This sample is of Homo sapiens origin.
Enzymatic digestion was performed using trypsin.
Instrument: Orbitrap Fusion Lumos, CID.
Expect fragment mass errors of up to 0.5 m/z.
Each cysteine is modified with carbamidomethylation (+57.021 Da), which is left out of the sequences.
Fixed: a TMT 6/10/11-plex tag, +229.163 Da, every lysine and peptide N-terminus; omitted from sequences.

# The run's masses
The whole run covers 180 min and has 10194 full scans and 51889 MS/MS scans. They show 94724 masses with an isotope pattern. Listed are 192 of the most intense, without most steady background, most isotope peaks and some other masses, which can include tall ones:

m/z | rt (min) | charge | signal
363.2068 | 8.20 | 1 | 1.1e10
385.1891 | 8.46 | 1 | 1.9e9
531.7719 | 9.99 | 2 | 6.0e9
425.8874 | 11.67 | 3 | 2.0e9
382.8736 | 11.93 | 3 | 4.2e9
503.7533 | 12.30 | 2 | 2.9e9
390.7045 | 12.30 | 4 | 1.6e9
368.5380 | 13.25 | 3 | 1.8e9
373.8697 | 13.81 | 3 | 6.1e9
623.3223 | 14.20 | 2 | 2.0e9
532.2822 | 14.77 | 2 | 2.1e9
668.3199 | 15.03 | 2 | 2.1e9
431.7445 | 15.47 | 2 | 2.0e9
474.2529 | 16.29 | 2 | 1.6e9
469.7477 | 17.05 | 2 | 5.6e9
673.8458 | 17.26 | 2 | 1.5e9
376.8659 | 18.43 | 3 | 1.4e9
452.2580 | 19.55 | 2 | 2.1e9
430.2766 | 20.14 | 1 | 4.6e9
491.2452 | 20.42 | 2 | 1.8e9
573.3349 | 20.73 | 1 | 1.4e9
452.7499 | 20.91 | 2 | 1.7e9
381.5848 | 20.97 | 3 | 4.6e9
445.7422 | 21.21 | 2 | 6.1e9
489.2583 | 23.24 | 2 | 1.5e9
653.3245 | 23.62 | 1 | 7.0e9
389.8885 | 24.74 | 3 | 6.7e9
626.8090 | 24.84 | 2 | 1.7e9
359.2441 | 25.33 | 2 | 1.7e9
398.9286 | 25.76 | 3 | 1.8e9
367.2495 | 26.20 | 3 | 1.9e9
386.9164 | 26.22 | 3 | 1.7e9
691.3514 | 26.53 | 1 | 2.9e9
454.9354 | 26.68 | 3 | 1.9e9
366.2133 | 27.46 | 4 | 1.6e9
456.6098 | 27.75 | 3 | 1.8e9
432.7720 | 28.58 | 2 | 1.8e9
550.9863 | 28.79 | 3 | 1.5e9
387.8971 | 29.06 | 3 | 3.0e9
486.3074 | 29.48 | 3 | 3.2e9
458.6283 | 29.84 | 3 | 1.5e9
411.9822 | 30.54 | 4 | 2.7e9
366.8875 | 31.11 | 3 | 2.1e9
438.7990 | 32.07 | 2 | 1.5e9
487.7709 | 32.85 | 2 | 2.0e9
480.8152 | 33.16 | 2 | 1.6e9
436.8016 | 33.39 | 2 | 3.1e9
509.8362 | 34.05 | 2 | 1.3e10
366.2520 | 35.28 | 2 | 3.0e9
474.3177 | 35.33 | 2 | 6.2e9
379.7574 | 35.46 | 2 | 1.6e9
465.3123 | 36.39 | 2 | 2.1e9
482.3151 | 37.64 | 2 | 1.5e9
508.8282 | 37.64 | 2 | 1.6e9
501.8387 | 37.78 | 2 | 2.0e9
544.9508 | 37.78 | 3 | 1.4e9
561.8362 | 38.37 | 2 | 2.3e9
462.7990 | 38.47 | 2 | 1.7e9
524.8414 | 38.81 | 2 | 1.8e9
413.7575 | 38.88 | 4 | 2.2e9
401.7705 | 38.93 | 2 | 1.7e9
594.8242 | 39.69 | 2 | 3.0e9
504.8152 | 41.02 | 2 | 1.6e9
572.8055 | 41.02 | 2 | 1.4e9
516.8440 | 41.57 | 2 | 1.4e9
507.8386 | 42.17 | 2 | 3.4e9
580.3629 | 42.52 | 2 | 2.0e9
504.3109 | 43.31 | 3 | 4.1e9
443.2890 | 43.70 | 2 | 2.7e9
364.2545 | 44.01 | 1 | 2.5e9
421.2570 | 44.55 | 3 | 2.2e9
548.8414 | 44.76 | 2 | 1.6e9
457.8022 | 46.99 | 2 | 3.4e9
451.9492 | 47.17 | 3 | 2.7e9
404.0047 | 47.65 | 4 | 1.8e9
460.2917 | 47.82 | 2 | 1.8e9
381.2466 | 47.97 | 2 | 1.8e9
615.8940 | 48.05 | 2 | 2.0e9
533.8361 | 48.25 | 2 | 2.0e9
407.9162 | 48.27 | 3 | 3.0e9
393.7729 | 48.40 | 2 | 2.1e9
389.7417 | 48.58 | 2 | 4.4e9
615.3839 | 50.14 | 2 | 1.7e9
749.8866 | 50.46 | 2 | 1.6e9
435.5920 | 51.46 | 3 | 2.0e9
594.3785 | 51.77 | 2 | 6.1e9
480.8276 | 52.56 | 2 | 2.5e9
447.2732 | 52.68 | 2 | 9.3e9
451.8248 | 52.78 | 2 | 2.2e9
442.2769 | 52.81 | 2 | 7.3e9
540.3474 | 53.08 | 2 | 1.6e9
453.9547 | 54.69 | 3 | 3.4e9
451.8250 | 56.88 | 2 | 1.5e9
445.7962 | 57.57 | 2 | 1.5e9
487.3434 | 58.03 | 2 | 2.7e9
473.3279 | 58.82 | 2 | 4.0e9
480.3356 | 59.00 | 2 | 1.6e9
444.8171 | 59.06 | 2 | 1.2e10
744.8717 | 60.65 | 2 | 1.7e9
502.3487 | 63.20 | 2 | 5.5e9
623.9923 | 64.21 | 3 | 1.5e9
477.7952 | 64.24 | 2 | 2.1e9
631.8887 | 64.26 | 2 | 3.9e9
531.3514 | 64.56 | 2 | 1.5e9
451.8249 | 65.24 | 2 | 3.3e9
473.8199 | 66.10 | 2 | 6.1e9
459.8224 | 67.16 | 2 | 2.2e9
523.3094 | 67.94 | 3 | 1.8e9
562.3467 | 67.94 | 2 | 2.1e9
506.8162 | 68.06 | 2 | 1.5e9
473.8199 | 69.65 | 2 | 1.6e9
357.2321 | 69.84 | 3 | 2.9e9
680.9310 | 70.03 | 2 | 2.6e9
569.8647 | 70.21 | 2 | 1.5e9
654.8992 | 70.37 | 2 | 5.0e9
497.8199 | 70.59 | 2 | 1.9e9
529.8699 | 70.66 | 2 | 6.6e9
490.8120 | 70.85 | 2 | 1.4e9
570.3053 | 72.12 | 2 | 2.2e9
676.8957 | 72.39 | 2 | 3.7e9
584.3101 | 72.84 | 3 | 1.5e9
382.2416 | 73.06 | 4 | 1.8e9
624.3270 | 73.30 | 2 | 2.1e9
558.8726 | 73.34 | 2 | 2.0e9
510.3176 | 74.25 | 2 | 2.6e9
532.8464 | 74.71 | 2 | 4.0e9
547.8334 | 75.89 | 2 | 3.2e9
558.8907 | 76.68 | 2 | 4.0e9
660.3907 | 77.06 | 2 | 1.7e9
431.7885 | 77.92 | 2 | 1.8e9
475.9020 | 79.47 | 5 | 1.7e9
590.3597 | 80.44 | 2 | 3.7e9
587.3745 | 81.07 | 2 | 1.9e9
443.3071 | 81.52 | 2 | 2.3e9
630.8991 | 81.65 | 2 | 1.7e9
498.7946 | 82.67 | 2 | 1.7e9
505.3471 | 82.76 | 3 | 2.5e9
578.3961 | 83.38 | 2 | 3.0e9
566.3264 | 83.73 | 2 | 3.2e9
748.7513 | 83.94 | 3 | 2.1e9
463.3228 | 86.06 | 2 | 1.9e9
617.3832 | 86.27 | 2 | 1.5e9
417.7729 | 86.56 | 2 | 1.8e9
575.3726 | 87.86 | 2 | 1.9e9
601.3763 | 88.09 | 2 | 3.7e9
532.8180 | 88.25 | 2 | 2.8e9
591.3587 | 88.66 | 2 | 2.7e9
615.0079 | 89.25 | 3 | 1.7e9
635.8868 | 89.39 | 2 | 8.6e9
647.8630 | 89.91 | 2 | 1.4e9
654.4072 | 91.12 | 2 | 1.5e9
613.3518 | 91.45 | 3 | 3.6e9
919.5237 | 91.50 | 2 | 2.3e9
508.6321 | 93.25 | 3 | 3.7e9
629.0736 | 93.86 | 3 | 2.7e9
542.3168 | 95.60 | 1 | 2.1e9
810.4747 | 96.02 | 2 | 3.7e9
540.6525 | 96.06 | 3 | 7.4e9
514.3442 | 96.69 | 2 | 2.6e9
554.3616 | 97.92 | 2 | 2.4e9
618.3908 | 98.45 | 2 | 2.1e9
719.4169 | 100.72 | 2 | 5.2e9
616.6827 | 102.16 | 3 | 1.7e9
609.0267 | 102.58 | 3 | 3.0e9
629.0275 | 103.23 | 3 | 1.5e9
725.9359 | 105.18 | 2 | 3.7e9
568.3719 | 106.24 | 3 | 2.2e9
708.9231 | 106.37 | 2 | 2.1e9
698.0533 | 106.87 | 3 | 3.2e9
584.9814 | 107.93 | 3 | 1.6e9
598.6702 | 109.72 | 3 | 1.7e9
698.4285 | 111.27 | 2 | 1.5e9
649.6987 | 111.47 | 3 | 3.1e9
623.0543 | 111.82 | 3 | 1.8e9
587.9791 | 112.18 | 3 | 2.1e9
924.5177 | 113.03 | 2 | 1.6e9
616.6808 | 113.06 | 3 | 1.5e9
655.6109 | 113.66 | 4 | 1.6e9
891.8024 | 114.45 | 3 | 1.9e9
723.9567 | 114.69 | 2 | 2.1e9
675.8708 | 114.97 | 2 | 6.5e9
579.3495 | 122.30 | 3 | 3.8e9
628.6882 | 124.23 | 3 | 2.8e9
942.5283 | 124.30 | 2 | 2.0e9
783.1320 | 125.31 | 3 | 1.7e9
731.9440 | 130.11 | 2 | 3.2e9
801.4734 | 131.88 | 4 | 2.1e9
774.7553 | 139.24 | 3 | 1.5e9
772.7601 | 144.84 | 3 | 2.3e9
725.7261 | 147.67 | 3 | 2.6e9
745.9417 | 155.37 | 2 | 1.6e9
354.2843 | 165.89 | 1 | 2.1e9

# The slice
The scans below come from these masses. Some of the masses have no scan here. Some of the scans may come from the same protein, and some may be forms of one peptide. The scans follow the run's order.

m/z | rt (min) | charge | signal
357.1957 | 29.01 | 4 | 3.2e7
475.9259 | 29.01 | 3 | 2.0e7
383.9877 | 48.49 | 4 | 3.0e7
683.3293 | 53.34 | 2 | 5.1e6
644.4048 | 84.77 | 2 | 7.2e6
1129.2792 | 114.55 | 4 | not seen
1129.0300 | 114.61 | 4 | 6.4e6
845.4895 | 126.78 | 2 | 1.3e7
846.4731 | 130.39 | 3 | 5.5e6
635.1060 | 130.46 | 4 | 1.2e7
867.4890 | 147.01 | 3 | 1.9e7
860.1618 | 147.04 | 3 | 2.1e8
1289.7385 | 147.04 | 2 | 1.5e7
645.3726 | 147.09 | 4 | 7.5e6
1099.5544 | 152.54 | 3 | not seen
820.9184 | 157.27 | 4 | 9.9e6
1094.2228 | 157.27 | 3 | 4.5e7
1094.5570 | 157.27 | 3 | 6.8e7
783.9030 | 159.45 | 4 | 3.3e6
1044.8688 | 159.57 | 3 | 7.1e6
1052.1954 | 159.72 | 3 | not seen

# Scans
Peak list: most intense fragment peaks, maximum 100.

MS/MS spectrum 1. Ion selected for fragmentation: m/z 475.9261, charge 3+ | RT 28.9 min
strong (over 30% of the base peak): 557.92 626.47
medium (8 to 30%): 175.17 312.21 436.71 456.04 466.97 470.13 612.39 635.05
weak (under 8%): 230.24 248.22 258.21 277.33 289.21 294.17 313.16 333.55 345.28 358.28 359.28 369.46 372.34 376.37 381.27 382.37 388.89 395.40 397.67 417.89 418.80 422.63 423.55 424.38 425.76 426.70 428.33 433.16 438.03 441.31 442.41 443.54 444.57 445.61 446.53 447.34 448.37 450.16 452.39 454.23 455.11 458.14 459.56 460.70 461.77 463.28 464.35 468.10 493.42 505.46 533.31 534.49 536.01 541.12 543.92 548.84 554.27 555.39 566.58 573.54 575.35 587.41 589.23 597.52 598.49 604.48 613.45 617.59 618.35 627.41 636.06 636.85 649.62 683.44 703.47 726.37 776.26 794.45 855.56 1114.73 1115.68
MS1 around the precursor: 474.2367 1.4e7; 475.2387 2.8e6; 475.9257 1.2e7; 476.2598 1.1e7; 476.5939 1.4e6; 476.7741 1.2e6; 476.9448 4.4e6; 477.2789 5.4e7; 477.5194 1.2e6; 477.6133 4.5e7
Explained peaks: 175.17 -> y1 +R; 312.21 -> y2 +H; 441.31 -> y3 +E; 554.27 -> y4 +L; 683.44 -> y5 +E; 456.04 -> y7 2+ +VE; 258.21 -> b2 2+ +ER; 372.34 -> b4 2+ +VE; 436.71 -> b5 2+ +E; 493.42 -> b6 2+ +L; 1114.73 -> b7 +E; 557.92 -> b7 2+; 626.47 -> b8 2+ +H; 294.17 -> y2-H2O; 470.13 -> parent-H2O 3+; 555.39 -> y4 isotope; 1115.68 -> b7 isotope
Best hit: ERVEELEHR
Confidence in the match: very high
Not ruled out: none close
From: Golgin subfamily A member 2 (GOLGA2, Q08379)

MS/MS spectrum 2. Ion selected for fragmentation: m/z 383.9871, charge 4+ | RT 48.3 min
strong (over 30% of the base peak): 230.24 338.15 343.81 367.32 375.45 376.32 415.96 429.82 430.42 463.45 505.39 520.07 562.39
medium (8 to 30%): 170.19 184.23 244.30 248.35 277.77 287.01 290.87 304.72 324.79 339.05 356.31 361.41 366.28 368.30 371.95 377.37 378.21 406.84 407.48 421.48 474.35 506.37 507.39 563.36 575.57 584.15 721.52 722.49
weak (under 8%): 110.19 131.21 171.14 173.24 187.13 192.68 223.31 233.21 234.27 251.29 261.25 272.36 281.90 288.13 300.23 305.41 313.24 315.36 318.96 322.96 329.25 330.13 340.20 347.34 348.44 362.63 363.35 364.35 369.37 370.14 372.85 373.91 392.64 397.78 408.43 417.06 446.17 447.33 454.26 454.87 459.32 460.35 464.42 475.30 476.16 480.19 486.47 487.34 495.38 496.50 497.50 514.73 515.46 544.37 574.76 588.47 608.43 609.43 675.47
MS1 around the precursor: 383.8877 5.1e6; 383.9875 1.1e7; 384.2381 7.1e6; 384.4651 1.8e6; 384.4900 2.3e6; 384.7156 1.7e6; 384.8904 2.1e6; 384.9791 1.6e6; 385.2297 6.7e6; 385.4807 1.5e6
Explained peaks: 376.32 -> y1 +K; 505.39 -> y2 +E; 562.39 -> y3 +G; 675.47 -> y4 +L; 338.15 -> y4 2+; 406.84 -> y5 2+ +H; 463.45 -> y6 2+ +I; 520.07 -> y7 2+ +I; 584.15 -> y8 2+ +Q; 367.32 -> b1 +H; 184.23 -> b1 2+; 495.38 -> b2 +Q; 248.35 -> b2 2+; 608.43 -> b3 +I; 304.72 -> b3 2+; 721.52 -> b4 +I; 361.41 -> b4 2+; 429.82 -> b5 2+ +H; 343.81 -> b7 3+ +LG; 544.37 -> y3-H2O; 110.19 -> H immonium; 368.30 -> b1 isotope; 506.37 -> y2 isotope; 563.36 -> y3 isotope; 722.49 -> b4 isotope
Best hit: HQIIHLGEK
Confidence in the match: low
Not ruled out: HQLIHLGEK (low)
The I/L forms fit the peaks equally well.
From: Zinc finger protein 813 (ZNF813, Q6ZN06) (or a close relative)

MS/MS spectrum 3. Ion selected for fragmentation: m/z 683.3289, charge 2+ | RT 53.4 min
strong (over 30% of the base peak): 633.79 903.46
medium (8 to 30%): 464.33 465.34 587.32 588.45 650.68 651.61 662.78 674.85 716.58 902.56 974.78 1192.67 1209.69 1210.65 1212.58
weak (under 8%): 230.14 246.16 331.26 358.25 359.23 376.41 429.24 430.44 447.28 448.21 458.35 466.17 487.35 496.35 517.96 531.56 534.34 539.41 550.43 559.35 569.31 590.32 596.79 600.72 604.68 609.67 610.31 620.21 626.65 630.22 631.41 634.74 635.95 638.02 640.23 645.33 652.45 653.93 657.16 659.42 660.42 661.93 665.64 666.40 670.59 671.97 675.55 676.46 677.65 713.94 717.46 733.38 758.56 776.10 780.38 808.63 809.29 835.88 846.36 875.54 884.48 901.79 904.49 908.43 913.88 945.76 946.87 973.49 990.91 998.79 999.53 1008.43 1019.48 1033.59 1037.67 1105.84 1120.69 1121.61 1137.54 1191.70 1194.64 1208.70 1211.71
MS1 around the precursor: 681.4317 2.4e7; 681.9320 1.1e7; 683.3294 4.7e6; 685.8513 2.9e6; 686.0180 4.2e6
Explained peaks: 464.33 -> y4; 359.23 -> b1 +E; 559.35 -> b3 +AE; 902.56 -> b6 +VED; 1033.59 -> b7 +M; 447.28 -> y4-NH3; 331.26 -> a1
Best hit: EAEVEDMASR
Confidence in the match: high
Not ruled out: none close
From: Pericentrin (PCNT, O95613)

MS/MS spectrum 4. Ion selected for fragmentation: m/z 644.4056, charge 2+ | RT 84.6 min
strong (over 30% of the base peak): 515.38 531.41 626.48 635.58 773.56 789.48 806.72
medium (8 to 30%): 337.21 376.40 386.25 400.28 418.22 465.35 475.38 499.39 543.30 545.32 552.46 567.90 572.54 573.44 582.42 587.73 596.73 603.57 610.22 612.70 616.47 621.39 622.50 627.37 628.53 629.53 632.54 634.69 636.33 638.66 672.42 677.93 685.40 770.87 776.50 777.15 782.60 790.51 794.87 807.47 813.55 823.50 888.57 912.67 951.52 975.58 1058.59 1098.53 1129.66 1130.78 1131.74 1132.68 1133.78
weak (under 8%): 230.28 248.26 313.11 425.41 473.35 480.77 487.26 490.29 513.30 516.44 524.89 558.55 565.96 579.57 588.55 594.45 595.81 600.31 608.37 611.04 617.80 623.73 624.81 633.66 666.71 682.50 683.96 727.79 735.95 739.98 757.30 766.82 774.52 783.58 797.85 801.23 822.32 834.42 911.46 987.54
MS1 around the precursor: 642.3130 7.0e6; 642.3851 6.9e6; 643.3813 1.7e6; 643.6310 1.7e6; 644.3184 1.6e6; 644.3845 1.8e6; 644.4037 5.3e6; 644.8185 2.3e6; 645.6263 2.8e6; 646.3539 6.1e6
Explained peaks: 376.40 -> y1 +K; 475.38 -> y2 +V; 603.57 -> y3 +Q; 773.56 -> y5 +GL; 888.57 -> y6 +D; 400.28 -> b2 +GL; 515.38 -> b3 +D; 572.54 -> b4 +G; 685.40 -> b5 +L; 813.55 -> b6 +Q; 912.67 -> b7 +V; 487.26 -> a3; 635.58 -> parent-H2O 2+; 516.44 -> b3 isotope; 774.52 -> y5 isotope
Best hit: GLDGLQVK
Confidence in the match: high
Not ruled out: none close
From: Protein FAM185A (FAM185A, Q8N0U4)

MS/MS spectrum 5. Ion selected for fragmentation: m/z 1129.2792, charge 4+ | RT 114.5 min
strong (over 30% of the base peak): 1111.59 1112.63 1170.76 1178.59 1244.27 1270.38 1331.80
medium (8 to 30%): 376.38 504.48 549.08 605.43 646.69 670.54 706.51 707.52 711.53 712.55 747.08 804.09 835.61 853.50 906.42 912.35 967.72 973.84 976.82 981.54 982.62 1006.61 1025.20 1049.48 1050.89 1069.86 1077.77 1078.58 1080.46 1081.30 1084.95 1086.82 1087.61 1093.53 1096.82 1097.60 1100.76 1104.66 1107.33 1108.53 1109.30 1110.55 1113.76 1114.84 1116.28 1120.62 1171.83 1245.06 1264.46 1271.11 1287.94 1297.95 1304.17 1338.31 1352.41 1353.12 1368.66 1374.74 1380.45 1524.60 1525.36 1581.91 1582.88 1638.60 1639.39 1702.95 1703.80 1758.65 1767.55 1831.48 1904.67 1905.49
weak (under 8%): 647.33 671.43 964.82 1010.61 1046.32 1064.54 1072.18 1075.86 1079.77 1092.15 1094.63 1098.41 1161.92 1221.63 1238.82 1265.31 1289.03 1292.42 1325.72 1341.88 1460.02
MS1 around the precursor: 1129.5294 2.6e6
Explained peaks: 376.38 -> y1 +K; 504.48 -> y2 +Q; 605.43 -> y3 +T; 706.51 -> y4 +T; 853.50 -> y5 +F; 981.54 -> y6 +Q; 1110.55 -> y7 +E; 1238.82 -> y8 +Q; 967.72 -> b6; 549.08 -> b7 2+ +E; 711.53 -> b10 2+ +PVE; 747.08 -> b11 2+ +A; 1170.76 -> b19 2+; 1244.27 -> b20 2+ +F; 1460.02 -> b24 2+; 1524.60 -> b25 2+ +E; 1702.95 -> b28 2+ +DLQ; 1767.55 -> b29 2+ +E; 1831.48 -> b30 2+ +Q; 835.61 -> y5-H2O; 1221.63 -> y8-NH3; 707.52 -> y4 isotope; 982.62 -> y6 isotope
Best hit: EREPEPEPVEAN[Deamidated]SEESDSVFSENTEDLQEQFTTQK
Confidence in the match: moderate
Not ruled out: EREPEPEPVEANSEESDSVFSEN[Deamidated]TEDLQEQFTTQK (very low)
The site of the modification is ambiguous.
From: Transport and Golgi organization protein 1 homolog (MIA3, Q5JRA6), if the peptide is right

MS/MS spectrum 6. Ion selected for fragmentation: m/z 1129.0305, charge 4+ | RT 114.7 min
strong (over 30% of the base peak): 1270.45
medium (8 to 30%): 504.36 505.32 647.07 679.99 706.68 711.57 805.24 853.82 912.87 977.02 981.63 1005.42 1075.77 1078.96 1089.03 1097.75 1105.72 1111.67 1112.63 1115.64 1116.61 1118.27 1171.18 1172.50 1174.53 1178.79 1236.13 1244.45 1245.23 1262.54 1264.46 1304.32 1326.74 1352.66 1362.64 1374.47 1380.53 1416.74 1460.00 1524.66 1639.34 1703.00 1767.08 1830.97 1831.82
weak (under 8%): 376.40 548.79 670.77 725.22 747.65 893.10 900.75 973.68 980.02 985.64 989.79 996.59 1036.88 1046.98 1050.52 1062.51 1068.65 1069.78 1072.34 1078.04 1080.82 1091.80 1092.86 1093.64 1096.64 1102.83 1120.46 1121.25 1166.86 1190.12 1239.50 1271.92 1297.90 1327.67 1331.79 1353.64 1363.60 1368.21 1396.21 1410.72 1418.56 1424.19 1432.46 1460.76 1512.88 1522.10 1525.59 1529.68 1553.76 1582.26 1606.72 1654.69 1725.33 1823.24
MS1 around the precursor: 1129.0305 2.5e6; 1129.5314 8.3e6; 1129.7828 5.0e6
Explained peaks: 376.40 -> y1 +K; 504.36 -> y2 +Q; 706.68 -> y4 +TT; 853.82 -> y5 +F; 981.63 -> y6 +Q; 1096.64 -> b7; 647.07 -> b9 2+ +PV; 711.57 -> b10 2+ +E; 1244.45 -> b20 2+; 1460.00 -> b24 2+; 1524.66 -> b25 2+ +E; 1767.08 -> b29 2+; 1830.97 -> b30 2+ +Q; 1092.86 -> y7-H2O
Best hit: EREPEPEPVEANSEESDSVFSENTEDLQEQFTTQK
Confidence in the match: high
Not ruled out: none close
From: Transport and Golgi organization protein 1 homolog (MIA3, Q5JRA6)

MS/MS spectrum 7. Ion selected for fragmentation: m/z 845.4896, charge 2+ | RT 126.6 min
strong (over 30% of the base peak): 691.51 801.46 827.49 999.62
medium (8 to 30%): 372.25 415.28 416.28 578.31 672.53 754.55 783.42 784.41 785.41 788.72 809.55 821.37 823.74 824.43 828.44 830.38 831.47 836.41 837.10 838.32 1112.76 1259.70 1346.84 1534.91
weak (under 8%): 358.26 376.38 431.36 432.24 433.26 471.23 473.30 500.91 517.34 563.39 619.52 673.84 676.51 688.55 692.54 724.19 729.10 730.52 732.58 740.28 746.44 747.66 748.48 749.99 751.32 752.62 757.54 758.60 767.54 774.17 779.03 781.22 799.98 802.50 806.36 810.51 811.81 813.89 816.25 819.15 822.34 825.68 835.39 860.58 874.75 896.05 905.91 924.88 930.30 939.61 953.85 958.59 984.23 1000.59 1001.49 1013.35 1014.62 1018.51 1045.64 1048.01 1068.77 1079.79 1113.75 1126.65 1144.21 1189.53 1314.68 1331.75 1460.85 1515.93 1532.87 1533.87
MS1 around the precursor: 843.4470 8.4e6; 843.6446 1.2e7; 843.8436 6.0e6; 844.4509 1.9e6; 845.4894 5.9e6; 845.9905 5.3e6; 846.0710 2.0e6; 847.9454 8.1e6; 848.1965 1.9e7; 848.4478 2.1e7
Explained peaks: 672.53 -> y6; 801.46 -> y7 +E; 999.62 -> y9 +PT; 1112.76 -> y10 +I; 1259.70 -> y11 +F; 1346.84 -> y12 +S; 431.36 -> b2 +NS; 578.31 -> b3 +F; 691.51 -> b4 +I; 1018.51 -> b7 +PTE; 1515.93 -> b12; 836.41 -> parent-H2O 2+; 692.54 -> b4 isotope; 802.50 -> y7 isotope; 1113.75 -> y10 isotope
Best hit: NSFIPTEVSVLVR
Confidence in the match: very high
Not ruled out: none close
From: FAST kinase domain-containing protein 1, mitochondrial (FASTKD1, Q53R41)

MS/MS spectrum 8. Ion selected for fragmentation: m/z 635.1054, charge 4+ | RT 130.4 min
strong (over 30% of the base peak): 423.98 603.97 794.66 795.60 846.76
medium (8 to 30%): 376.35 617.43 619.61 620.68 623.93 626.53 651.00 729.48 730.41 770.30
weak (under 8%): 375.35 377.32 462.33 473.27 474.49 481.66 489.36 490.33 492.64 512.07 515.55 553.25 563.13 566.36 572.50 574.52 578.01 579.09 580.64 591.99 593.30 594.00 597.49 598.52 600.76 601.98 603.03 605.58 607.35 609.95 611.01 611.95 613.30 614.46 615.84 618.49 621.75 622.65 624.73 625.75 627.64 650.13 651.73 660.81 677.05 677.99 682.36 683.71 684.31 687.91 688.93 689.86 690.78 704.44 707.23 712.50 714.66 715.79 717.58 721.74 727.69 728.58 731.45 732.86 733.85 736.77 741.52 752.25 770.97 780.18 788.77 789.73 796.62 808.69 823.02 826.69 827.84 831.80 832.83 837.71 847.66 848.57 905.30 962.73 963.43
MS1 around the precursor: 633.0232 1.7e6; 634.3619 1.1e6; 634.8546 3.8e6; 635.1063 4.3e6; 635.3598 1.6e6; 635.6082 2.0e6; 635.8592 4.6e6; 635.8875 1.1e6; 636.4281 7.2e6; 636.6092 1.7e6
Explained peaks: 376.35 -> y1 +K; 846.76 -> y3 +KI; 423.98 -> y3 2+; 619.61 -> y6 2+ +IYD; 603.97 -> y11 3+; 614.46 -> b4; 729.48 -> b5 +D; 651.00 -> b10 2+; 377.32 -> y1 isotope; 730.41 -> b5 isotope; 847.66 -> y3 isotope
Best hit: TIAVDFASEDIYDKIK and a sodium ion in place of a proton (+21.982 Da), position not fixed by the fragments
Confidence in the match: high
Not ruled out: none close
From: Very-long-chain 3-oxoacyl-CoA reductase (HSD17B12, Q53GQ0)

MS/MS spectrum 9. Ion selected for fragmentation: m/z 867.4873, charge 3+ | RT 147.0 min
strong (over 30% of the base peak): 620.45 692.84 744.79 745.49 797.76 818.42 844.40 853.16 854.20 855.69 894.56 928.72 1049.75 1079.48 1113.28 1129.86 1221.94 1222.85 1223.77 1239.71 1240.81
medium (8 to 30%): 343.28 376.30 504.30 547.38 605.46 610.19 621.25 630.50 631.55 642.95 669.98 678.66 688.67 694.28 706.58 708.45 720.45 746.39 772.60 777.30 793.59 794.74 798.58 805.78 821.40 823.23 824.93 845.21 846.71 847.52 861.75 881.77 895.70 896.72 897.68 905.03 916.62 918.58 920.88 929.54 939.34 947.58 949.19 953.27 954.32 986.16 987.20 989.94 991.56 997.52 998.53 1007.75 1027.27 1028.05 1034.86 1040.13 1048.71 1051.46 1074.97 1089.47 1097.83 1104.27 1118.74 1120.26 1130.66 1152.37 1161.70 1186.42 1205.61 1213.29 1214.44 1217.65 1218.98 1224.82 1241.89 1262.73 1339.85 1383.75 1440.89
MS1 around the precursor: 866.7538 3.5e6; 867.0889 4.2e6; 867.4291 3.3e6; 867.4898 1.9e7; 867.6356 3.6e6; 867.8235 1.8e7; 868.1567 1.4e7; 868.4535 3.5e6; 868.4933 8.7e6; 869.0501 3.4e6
Explained peaks: none
Best hit: unassigned

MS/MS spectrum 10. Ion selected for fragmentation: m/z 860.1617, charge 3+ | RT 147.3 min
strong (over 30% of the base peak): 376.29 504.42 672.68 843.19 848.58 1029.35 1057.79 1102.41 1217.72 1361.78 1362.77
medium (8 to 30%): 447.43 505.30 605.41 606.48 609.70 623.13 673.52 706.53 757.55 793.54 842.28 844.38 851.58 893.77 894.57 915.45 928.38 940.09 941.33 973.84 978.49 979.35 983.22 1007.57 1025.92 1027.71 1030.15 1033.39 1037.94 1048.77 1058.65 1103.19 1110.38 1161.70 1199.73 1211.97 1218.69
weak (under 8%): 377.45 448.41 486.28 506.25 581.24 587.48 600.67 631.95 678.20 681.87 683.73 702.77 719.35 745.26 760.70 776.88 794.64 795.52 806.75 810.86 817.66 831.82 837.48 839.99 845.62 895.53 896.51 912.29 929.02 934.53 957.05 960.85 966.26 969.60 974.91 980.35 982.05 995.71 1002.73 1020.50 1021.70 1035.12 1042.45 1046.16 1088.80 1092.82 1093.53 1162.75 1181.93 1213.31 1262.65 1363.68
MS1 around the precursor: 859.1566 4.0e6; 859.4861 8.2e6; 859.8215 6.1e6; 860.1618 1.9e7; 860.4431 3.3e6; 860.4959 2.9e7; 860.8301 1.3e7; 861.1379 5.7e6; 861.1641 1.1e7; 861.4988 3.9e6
Explained peaks: 376.29 -> y1 +K; 447.43 -> y2 +A; 504.42 -> y3 +G; 605.41 -> y4 +T; 706.53 -> y5 +T; 793.54 -> y6 +S; 894.57 -> y7 +T; 1007.57 -> y8 +I; 1217.72 -> y10 +PL; 609.70 -> y10 2+; 1161.70 -> b9; 1262.65 -> b10 +T; 631.95 -> b10 2+; 1361.78 -> b11 +V; 843.19 -> b14 2+ +PLI; 893.77 -> b15 2+ +T; 1102.41 -> b20 2+; 587.48 -> y4-H2O; 1199.73 -> y10-H2O; 672.68 -> b11-H2O 2+; 1029.35 -> b18-H2O 2+; 1057.79 -> b19-H2O 2+; 377.45 -> y1 isotope; 448.41 -> y2 isotope; 505.30 -> y3 isotope; 606.48 -> y4 isotope; 895.53 -> y7 isotope; 1162.75 -> b9 isotope; 1218.69 -> y10 isotope; 1362.77 -> b11 isotope
Best hit: LTGEDVFGITVPLITSTTGAK
Confidence in the match: very high
Not ruled out: none close
From: Tyrosine--tRNA ligase, mitochondrial (YARS2, Q9Y2Z4)

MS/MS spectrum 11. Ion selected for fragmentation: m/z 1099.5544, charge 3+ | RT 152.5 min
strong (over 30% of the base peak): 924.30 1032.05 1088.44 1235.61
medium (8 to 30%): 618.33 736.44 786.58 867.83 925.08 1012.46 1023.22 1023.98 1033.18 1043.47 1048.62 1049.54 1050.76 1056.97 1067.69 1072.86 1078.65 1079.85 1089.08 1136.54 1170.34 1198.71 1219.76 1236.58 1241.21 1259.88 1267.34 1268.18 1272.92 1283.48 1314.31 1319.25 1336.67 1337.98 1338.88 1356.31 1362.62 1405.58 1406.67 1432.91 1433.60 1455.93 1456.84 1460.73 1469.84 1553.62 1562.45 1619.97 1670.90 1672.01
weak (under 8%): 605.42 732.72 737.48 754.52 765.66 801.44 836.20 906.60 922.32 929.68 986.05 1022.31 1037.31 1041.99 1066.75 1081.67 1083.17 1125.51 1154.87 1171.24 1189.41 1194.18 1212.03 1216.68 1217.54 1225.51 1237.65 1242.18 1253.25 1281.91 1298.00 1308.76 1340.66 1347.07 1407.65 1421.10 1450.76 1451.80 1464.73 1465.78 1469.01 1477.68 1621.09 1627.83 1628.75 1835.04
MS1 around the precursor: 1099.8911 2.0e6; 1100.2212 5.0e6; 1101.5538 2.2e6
Explained peaks: 1235.61 -> y10; 618.33 -> y10 2+; 1336.67 -> y11 +T; 1450.76 -> y12 +N; 1460.73 -> y25 2+; 605.42 -> b3 +FLD; 1048.62 -> b7; 1619.97 -> b12; 867.83 -> b13 2+ +N; 924.30 -> b14 2+ +L; 1067.69 -> y18-H2O 2+; 736.44 -> y6 or b4; 1049.54 -> b7 isotope; 1236.58 -> y10 isotope; 1621.09 -> b12 isotope
Best hit: FLDMPQSPLFTLNLNTPESWM[Oxidation]VESVR
Confidence in the match: high
Not ruled out: none close
From: UDP-glucose:glycoprotein glucosyltransferase 1 (UGGT1, Q9NYU2)

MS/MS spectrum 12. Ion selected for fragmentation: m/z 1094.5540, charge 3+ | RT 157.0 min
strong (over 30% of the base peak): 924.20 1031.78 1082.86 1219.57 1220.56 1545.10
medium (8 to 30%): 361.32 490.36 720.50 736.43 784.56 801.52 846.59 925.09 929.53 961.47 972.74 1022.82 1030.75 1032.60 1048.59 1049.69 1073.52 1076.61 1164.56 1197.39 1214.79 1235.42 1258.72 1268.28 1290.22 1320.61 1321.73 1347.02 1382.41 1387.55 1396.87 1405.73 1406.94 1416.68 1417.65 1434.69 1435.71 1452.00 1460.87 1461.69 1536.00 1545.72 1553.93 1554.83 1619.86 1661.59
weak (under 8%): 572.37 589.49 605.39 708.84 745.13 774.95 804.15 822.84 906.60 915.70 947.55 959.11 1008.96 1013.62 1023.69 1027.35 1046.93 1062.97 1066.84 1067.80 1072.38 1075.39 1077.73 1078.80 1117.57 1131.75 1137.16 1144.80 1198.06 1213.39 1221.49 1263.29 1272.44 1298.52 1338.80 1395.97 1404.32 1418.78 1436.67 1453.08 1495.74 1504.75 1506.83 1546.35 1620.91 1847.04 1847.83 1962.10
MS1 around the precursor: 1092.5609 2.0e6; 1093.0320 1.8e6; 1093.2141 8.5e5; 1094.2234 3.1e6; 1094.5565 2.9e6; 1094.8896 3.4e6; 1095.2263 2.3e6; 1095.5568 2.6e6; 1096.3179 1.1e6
Explained peaks: 361.32 -> y3 +SVR; 589.49 -> y5 +VE; 720.50 -> y6 +M; 906.60 -> y7 +W; 1219.57 -> y10 +PES; 1320.61 -> y11 +T; 1435.71 -> y12 +N[Deamidated]; 774.95 -> y13 2+ +L; 605.39 -> b3 +FLD; 736.43 -> b4 +M; 961.47 -> b6 +PQ; 1048.59 -> b7 +S; 1258.72 -> b9 +PL; 1405.73 -> b10 +F; 1506.83 -> b11 +T; 1619.86 -> b12 +L; 1847.04 -> b14 +NL; 924.20 -> b14 2+; 1962.10 -> b15 +N[Deamidated]; 1031.78 -> b16 2+ +T; 1347.02 -> b21 2+; 1504.75 -> b24 2+ +VES; 572.37 -> y5-NH3; 1417.65 -> y12-H2O; 972.74 -> b15-H2O 2+; 1495.74 -> b24-H2O 2+; 1545.10 -> b25-H2O 2+; 490.36 -> b2 or y4; 1396.87 -> y24 2+ or b22 2+; 1049.69 -> b7 isotope; 1220.56 -> y10 isotope; 1321.73 -> y11 isotope; 1418.78 -> y12-H2O isotope; 1436.67 -> y12 isotope; 1620.91 -> b12 isotope
Best hit: FLDMPQSPLFTLNLN[Deamidated]TPESWMVESVR
Confidence in the match: very low
Not ruled out: FLDMPQSPLFTLNLNTPESWMVESVR isolated at M+1 (very low); FLDMPQSPLFTLN[Deamidated]LNTPESWMVESVR (very low)
From: UDP-glucose:glycoprotein glucosyltransferase 1 (UGGT1, Q9NYU2)

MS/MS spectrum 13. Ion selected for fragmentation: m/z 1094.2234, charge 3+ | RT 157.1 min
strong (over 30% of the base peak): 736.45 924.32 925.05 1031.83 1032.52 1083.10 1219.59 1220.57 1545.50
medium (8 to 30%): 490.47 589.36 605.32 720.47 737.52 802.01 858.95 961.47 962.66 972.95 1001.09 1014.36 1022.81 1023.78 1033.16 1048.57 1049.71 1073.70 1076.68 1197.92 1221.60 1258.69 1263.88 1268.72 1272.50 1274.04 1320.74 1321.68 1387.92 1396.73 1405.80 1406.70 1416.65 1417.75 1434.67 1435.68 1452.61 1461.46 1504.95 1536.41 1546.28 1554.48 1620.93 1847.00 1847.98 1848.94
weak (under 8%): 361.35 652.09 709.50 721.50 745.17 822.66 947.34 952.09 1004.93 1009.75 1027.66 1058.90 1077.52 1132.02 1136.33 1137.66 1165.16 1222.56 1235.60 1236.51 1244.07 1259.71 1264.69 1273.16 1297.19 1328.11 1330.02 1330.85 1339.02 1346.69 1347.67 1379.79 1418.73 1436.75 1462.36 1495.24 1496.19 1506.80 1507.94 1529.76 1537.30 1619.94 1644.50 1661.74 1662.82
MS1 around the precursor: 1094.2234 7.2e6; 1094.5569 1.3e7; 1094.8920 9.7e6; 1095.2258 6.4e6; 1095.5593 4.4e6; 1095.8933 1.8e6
Relative to scan 11, this peptide measures about 15.99 Da lighter. Recurring here: scan 11's b3, b7, b12 and b14 2+. Moved by the same mass: that scan's y10 to 1219.59, y11 to 1320.74, y12 to 1434.67.
Explained peaks: 361.35 -> y3 +SVR; 589.36 -> y5 +VE; 720.47 -> y6 +M; 1219.59 -> y10; 1320.74 -> y11 +T; 1434.67 -> y12 +N; 1661.74 -> y14 +NL; 1273.16 -> y22 2+; 1339.02 -> y23 2+ +M; 605.32 -> b3 +FLD; 736.45 -> b4 +M; 961.47 -> b6 +PQ; 1048.57 -> b7 +S; 1258.69 -> b9 +PL; 1405.80 -> b10 +F; 1506.80 -> b11 +T; 1619.94 -> b12 +L; 1847.00 -> b14 +NL; 924.32 -> b14 2+; 1031.83 -> b16 2+ +NT; 1346.69 -> b21 2+; 1416.65 -> y12-H2O; 1022.81 -> b16-H2O 2+; 490.47 -> b2 or y4; 721.50 -> y6 isotope; 737.52 -> b4 isotope; 962.66 -> b6 isotope; 1049.71 -> b7 isotope; 1220.57 -> y10 isotope; 1259.71 -> b9 isotope; 1321.68 -> y11 isotope; 1406.70 -> b10 isotope; 1417.75 -> y12-H2O isotope; 1662.82 -> y14 isotope; 1847.98 -> b14 isotope
Best hit: FLDMPQSPLFTLNLNTPESWMVESVR
Confidence in the match: very high
Not ruled out: none close
From: UDP-glucose:glycoprotein glucosyltransferase 1 (UGGT1, Q9NYU2)

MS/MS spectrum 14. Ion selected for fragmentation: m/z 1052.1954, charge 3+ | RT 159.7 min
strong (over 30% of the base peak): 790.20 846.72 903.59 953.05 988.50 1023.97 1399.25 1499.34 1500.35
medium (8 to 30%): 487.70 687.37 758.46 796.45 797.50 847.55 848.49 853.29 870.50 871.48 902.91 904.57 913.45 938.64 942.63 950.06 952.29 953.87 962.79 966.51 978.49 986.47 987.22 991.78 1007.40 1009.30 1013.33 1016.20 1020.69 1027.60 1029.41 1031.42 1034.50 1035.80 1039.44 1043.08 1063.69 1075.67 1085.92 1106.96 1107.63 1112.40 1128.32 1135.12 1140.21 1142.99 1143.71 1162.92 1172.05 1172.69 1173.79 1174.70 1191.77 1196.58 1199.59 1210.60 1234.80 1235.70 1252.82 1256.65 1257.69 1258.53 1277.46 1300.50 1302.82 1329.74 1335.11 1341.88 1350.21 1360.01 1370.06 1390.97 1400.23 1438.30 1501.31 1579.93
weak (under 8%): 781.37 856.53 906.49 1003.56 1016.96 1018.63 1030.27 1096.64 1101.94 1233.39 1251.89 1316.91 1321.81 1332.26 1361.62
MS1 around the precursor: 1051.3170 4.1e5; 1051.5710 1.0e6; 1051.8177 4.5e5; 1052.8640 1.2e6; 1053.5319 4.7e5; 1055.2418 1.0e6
Explained peaks: 870.50 -> y5; 1252.82 -> y9; 950.06 -> y15 2+; 1043.08 -> y17 2+ +AD; 1106.96 -> y19 2+ +AG; 1234.80 -> y22 2+ +ALA; 687.37 -> b5; 758.46 -> b6 +A; 942.63 -> b8 +LA; 1256.65 -> b12; 952.29 -> b18 2+; 1009.30 -> b20 2+ +GG; 1316.91 -> b25 2+; 1007.40 -> y6 or y16 2+; 1142.99 -> b22 2+ or y20 2+; 1257.69 -> b12 isotope
Best hit: EGAAEALAAGADIAEFSVGGMDFSLFK and a sodium ion in place of a proton (+21.982 Da), position not fixed by the fragments
Confidence in the match: high
Not ruled out: none close
From: UDP-glucose:glycoprotein glucosyltransferase 1 (UGGT1, Q9NYU2)

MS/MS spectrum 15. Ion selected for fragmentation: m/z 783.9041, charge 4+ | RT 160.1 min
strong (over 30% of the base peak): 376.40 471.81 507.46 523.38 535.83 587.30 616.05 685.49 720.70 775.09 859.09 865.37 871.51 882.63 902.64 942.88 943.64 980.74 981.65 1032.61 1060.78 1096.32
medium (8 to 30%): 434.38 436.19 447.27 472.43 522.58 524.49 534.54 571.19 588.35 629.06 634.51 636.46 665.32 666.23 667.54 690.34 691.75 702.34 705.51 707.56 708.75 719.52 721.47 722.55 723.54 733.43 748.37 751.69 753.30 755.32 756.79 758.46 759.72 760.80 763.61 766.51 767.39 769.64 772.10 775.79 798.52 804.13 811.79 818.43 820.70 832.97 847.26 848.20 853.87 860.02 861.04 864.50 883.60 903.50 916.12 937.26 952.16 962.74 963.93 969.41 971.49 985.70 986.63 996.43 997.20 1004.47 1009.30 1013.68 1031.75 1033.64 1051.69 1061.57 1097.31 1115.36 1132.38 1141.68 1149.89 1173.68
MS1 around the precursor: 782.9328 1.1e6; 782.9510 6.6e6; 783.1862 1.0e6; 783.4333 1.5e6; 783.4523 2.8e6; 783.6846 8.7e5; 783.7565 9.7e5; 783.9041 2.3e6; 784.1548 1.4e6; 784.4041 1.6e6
Against scan 14, this peptide measures about 21.98 Da lighter. Shared peaks include that scan's b6, b18 2+ and b20 2+. Moved by the same mass, divided by the ion's charge: scan 14's y19 2+ to 1096.32.
Explained peaks: 376.40 -> y1 +K; 523.38 -> y2 +F; 636.46 -> y3 +L; 723.54 -> y4 +S; 985.70 -> y6 +DF; 1173.68 -> y8 +GM; 616.05 -> y9 2+ +G; 847.26 -> y13 2+; 882.63 -> y14 2+ +A; 1060.78 -> y18 2+; 1096.32 -> y19 2+ +A; 758.46 -> b6; 871.51 -> b7 +L; 1013.68 -> b9 +AA; 1141.68 -> b11 +GA; 685.49 -> b13 2+ +DI; 720.70 -> b14 2+ +A; 859.09 -> b16 2+ +EF; 902.64 -> b17 2+ +S; 952.16 -> b18 2+ +V; 980.74 -> b19 2+ +G; 1009.30 -> b20 2+ +G; 524.49 -> y2 isotope
Best hit: EGAAEALAAGADIAEFSVGGMDFSLFK
Confidence in the match: very high
Not ruled out: none close
From: UDP-glucose:glycoprotein glucosyltransferase 1 (UGGT1, Q9NYU2)

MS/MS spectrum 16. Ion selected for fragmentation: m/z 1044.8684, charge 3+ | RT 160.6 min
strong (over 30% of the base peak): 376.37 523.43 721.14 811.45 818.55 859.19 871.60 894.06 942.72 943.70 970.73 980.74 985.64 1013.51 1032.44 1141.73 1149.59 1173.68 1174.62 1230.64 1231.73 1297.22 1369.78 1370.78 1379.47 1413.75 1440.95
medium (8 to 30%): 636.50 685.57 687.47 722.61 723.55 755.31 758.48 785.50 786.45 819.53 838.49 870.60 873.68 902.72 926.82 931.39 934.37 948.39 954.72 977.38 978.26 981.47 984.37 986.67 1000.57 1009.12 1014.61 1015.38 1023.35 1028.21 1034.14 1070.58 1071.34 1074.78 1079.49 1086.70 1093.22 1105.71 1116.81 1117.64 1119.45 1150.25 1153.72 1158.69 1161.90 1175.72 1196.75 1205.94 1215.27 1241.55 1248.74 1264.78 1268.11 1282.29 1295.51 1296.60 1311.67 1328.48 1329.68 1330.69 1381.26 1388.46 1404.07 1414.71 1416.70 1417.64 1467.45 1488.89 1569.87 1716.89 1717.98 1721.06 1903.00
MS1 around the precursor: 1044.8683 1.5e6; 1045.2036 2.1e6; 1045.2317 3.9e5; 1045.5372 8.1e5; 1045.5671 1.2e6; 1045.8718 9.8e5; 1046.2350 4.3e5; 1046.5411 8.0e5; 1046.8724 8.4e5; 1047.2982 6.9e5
Same neutral mass as scan 15, at another charge. The peaks in common include that scan's b19 2+, b20 2+, y1, y2, y3, y4, y6 and y8.
Explained peaks: 376.37 -> y1 +K; 523.43 -> y2 +F; 636.50 -> y3 +L; 723.55 -> y4 +S; 870.60 -> y5 +F; 985.64 -> y6 +D; 1116.81 -> y7 +M; 1173.68 -> y8 +G; 1230.64 -> y9 +G; 1329.68 -> y10 +V; 1416.70 -> y11 +S; 1032.44 -> y17 2+; 687.47 -> b5; 758.48 -> b6 +A; 871.60 -> b7 +L; 942.72 -> b8 +A; 1013.51 -> b9 +A; 1070.58 -> b10 +G; 1141.73 -> b11 +A; 1369.78 -> b13 +DI; 685.57 -> b13 2+; 1440.95 -> b14 +A; 721.14 -> b14 2+; 1569.87 -> b15 +E; 785.50 -> b15 2+; 1716.89 -> b16 +F; 859.19 -> b16 2+; 902.72 -> b17 2+ +S; 1903.00 -> b18 +V; 980.74 -> b19 2+ +G; 1009.12 -> b20 2+ +G; 1074.78 -> b21 2+ +M; 1205.94 -> b23 2+ +DF; 1379.47 -> b26 2+ +SLF; 873.68 -> y14-H2O 2+; 1196.75 -> b23-H2O 2+; 943.70 -> b8 isotope; 986.67 -> y6 isotope; 1014.61 -> b9 isotope; 1117.64 -> y7 isotope; 1174.62 -> y8 isotope; 1231.73 -> y9 isotope; 1330.69 -> y10 isotope; 1370.78 -> b13 isotope; 1717.98 -> b16 isotope
Best hit: EGAAEALAAGADIAEFSVGGMDFSLFK
Confidence in the match: very high
Not ruled out: none close
From: UDP-glucose:glycoprotein glucosyltransferase 1 (UGGT1, Q9NYU2)

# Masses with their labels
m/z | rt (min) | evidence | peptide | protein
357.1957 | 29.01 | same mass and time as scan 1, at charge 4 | ERVEELEHR | GOLGA2
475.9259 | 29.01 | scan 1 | ERVEELEHR | GOLGA2
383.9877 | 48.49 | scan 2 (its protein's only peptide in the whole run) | HQIIHLGEK (I or L uncertain) | ZNF813 (or a close relative) (rests on one peptide)
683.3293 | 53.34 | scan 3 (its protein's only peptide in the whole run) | EAEVEDMASR | PCNT (rests on one peptide)
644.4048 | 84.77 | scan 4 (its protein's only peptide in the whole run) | GLDGLQVK | FAM185A (rests on one peptide)
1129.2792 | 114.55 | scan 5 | EREPEPEPVEAN[Deamidated]SEESDSVFSENTEDLQEQFTTQK (uncertain) | MIA3, if the peptide is right
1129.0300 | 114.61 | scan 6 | EREPEPEPVEANSEESDSVFSENTEDLQEQFTTQK | MIA3
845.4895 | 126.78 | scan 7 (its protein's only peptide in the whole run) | NSFIPTEVSVLVR | FASTKD1 (rests on one peptide)
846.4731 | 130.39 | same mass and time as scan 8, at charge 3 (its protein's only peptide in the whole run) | TIAVDFASEDIYDKIK + a sodium ion in place of a proton (+21.982 Da) (site open) | HSD17B12 (rests on one peptide)
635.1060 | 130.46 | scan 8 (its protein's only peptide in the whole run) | TIAVDFASEDIYDKIK, carrying a sodium ion in place of a proton (+21.982 Da) at an undetermined site | HSD17B12 (rests on one peptide)
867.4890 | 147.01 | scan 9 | no label | -
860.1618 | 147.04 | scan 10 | LTGEDVFGITVPLITSTTGAK | YARS2
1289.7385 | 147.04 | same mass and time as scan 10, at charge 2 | LTGEDVFGITVPLITSTTGAK | YARS2
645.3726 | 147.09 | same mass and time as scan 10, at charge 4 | LTGEDVFGITVPLITSTTGAK | YARS2
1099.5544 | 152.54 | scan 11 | FLDMPQSPLFTLNLNTPESWM[Oxidation]VESVR | UGGT1
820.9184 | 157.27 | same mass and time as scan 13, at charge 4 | FLDMPQSPLFTLNLNTPESWMVESVR | UGGT1
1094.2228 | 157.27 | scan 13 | FLDMPQSPLFTLNLNTPESWMVESVR | UGGT1
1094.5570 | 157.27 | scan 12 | FLDMPQSPLFTLNLN[Deamidated]TPESWMVESVR (modification uncertain) | UGGT1
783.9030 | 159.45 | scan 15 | EGAAEALAAGADIAEFSVGGMDFSLFK | UGGT1
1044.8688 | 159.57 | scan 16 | EGAAEALAAGADIAEFSVGGMDFSLFK | UGGT1
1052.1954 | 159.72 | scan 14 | EGAAEALAAGADIAEFSVGGMDFSLFK, carrying a sodium ion in place of a proton (+21.982 Da) at an undetermined site | UGGT1

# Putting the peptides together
- Scans 11, 12, 13, 14, 15 and 16: 2 peptides of UDP-glucose:glycoprotein glucosyltransferase 1 (UGGT1, Q9NYU2). These scans cover residues 836-862 and 1061-1086 of its 1555 residues.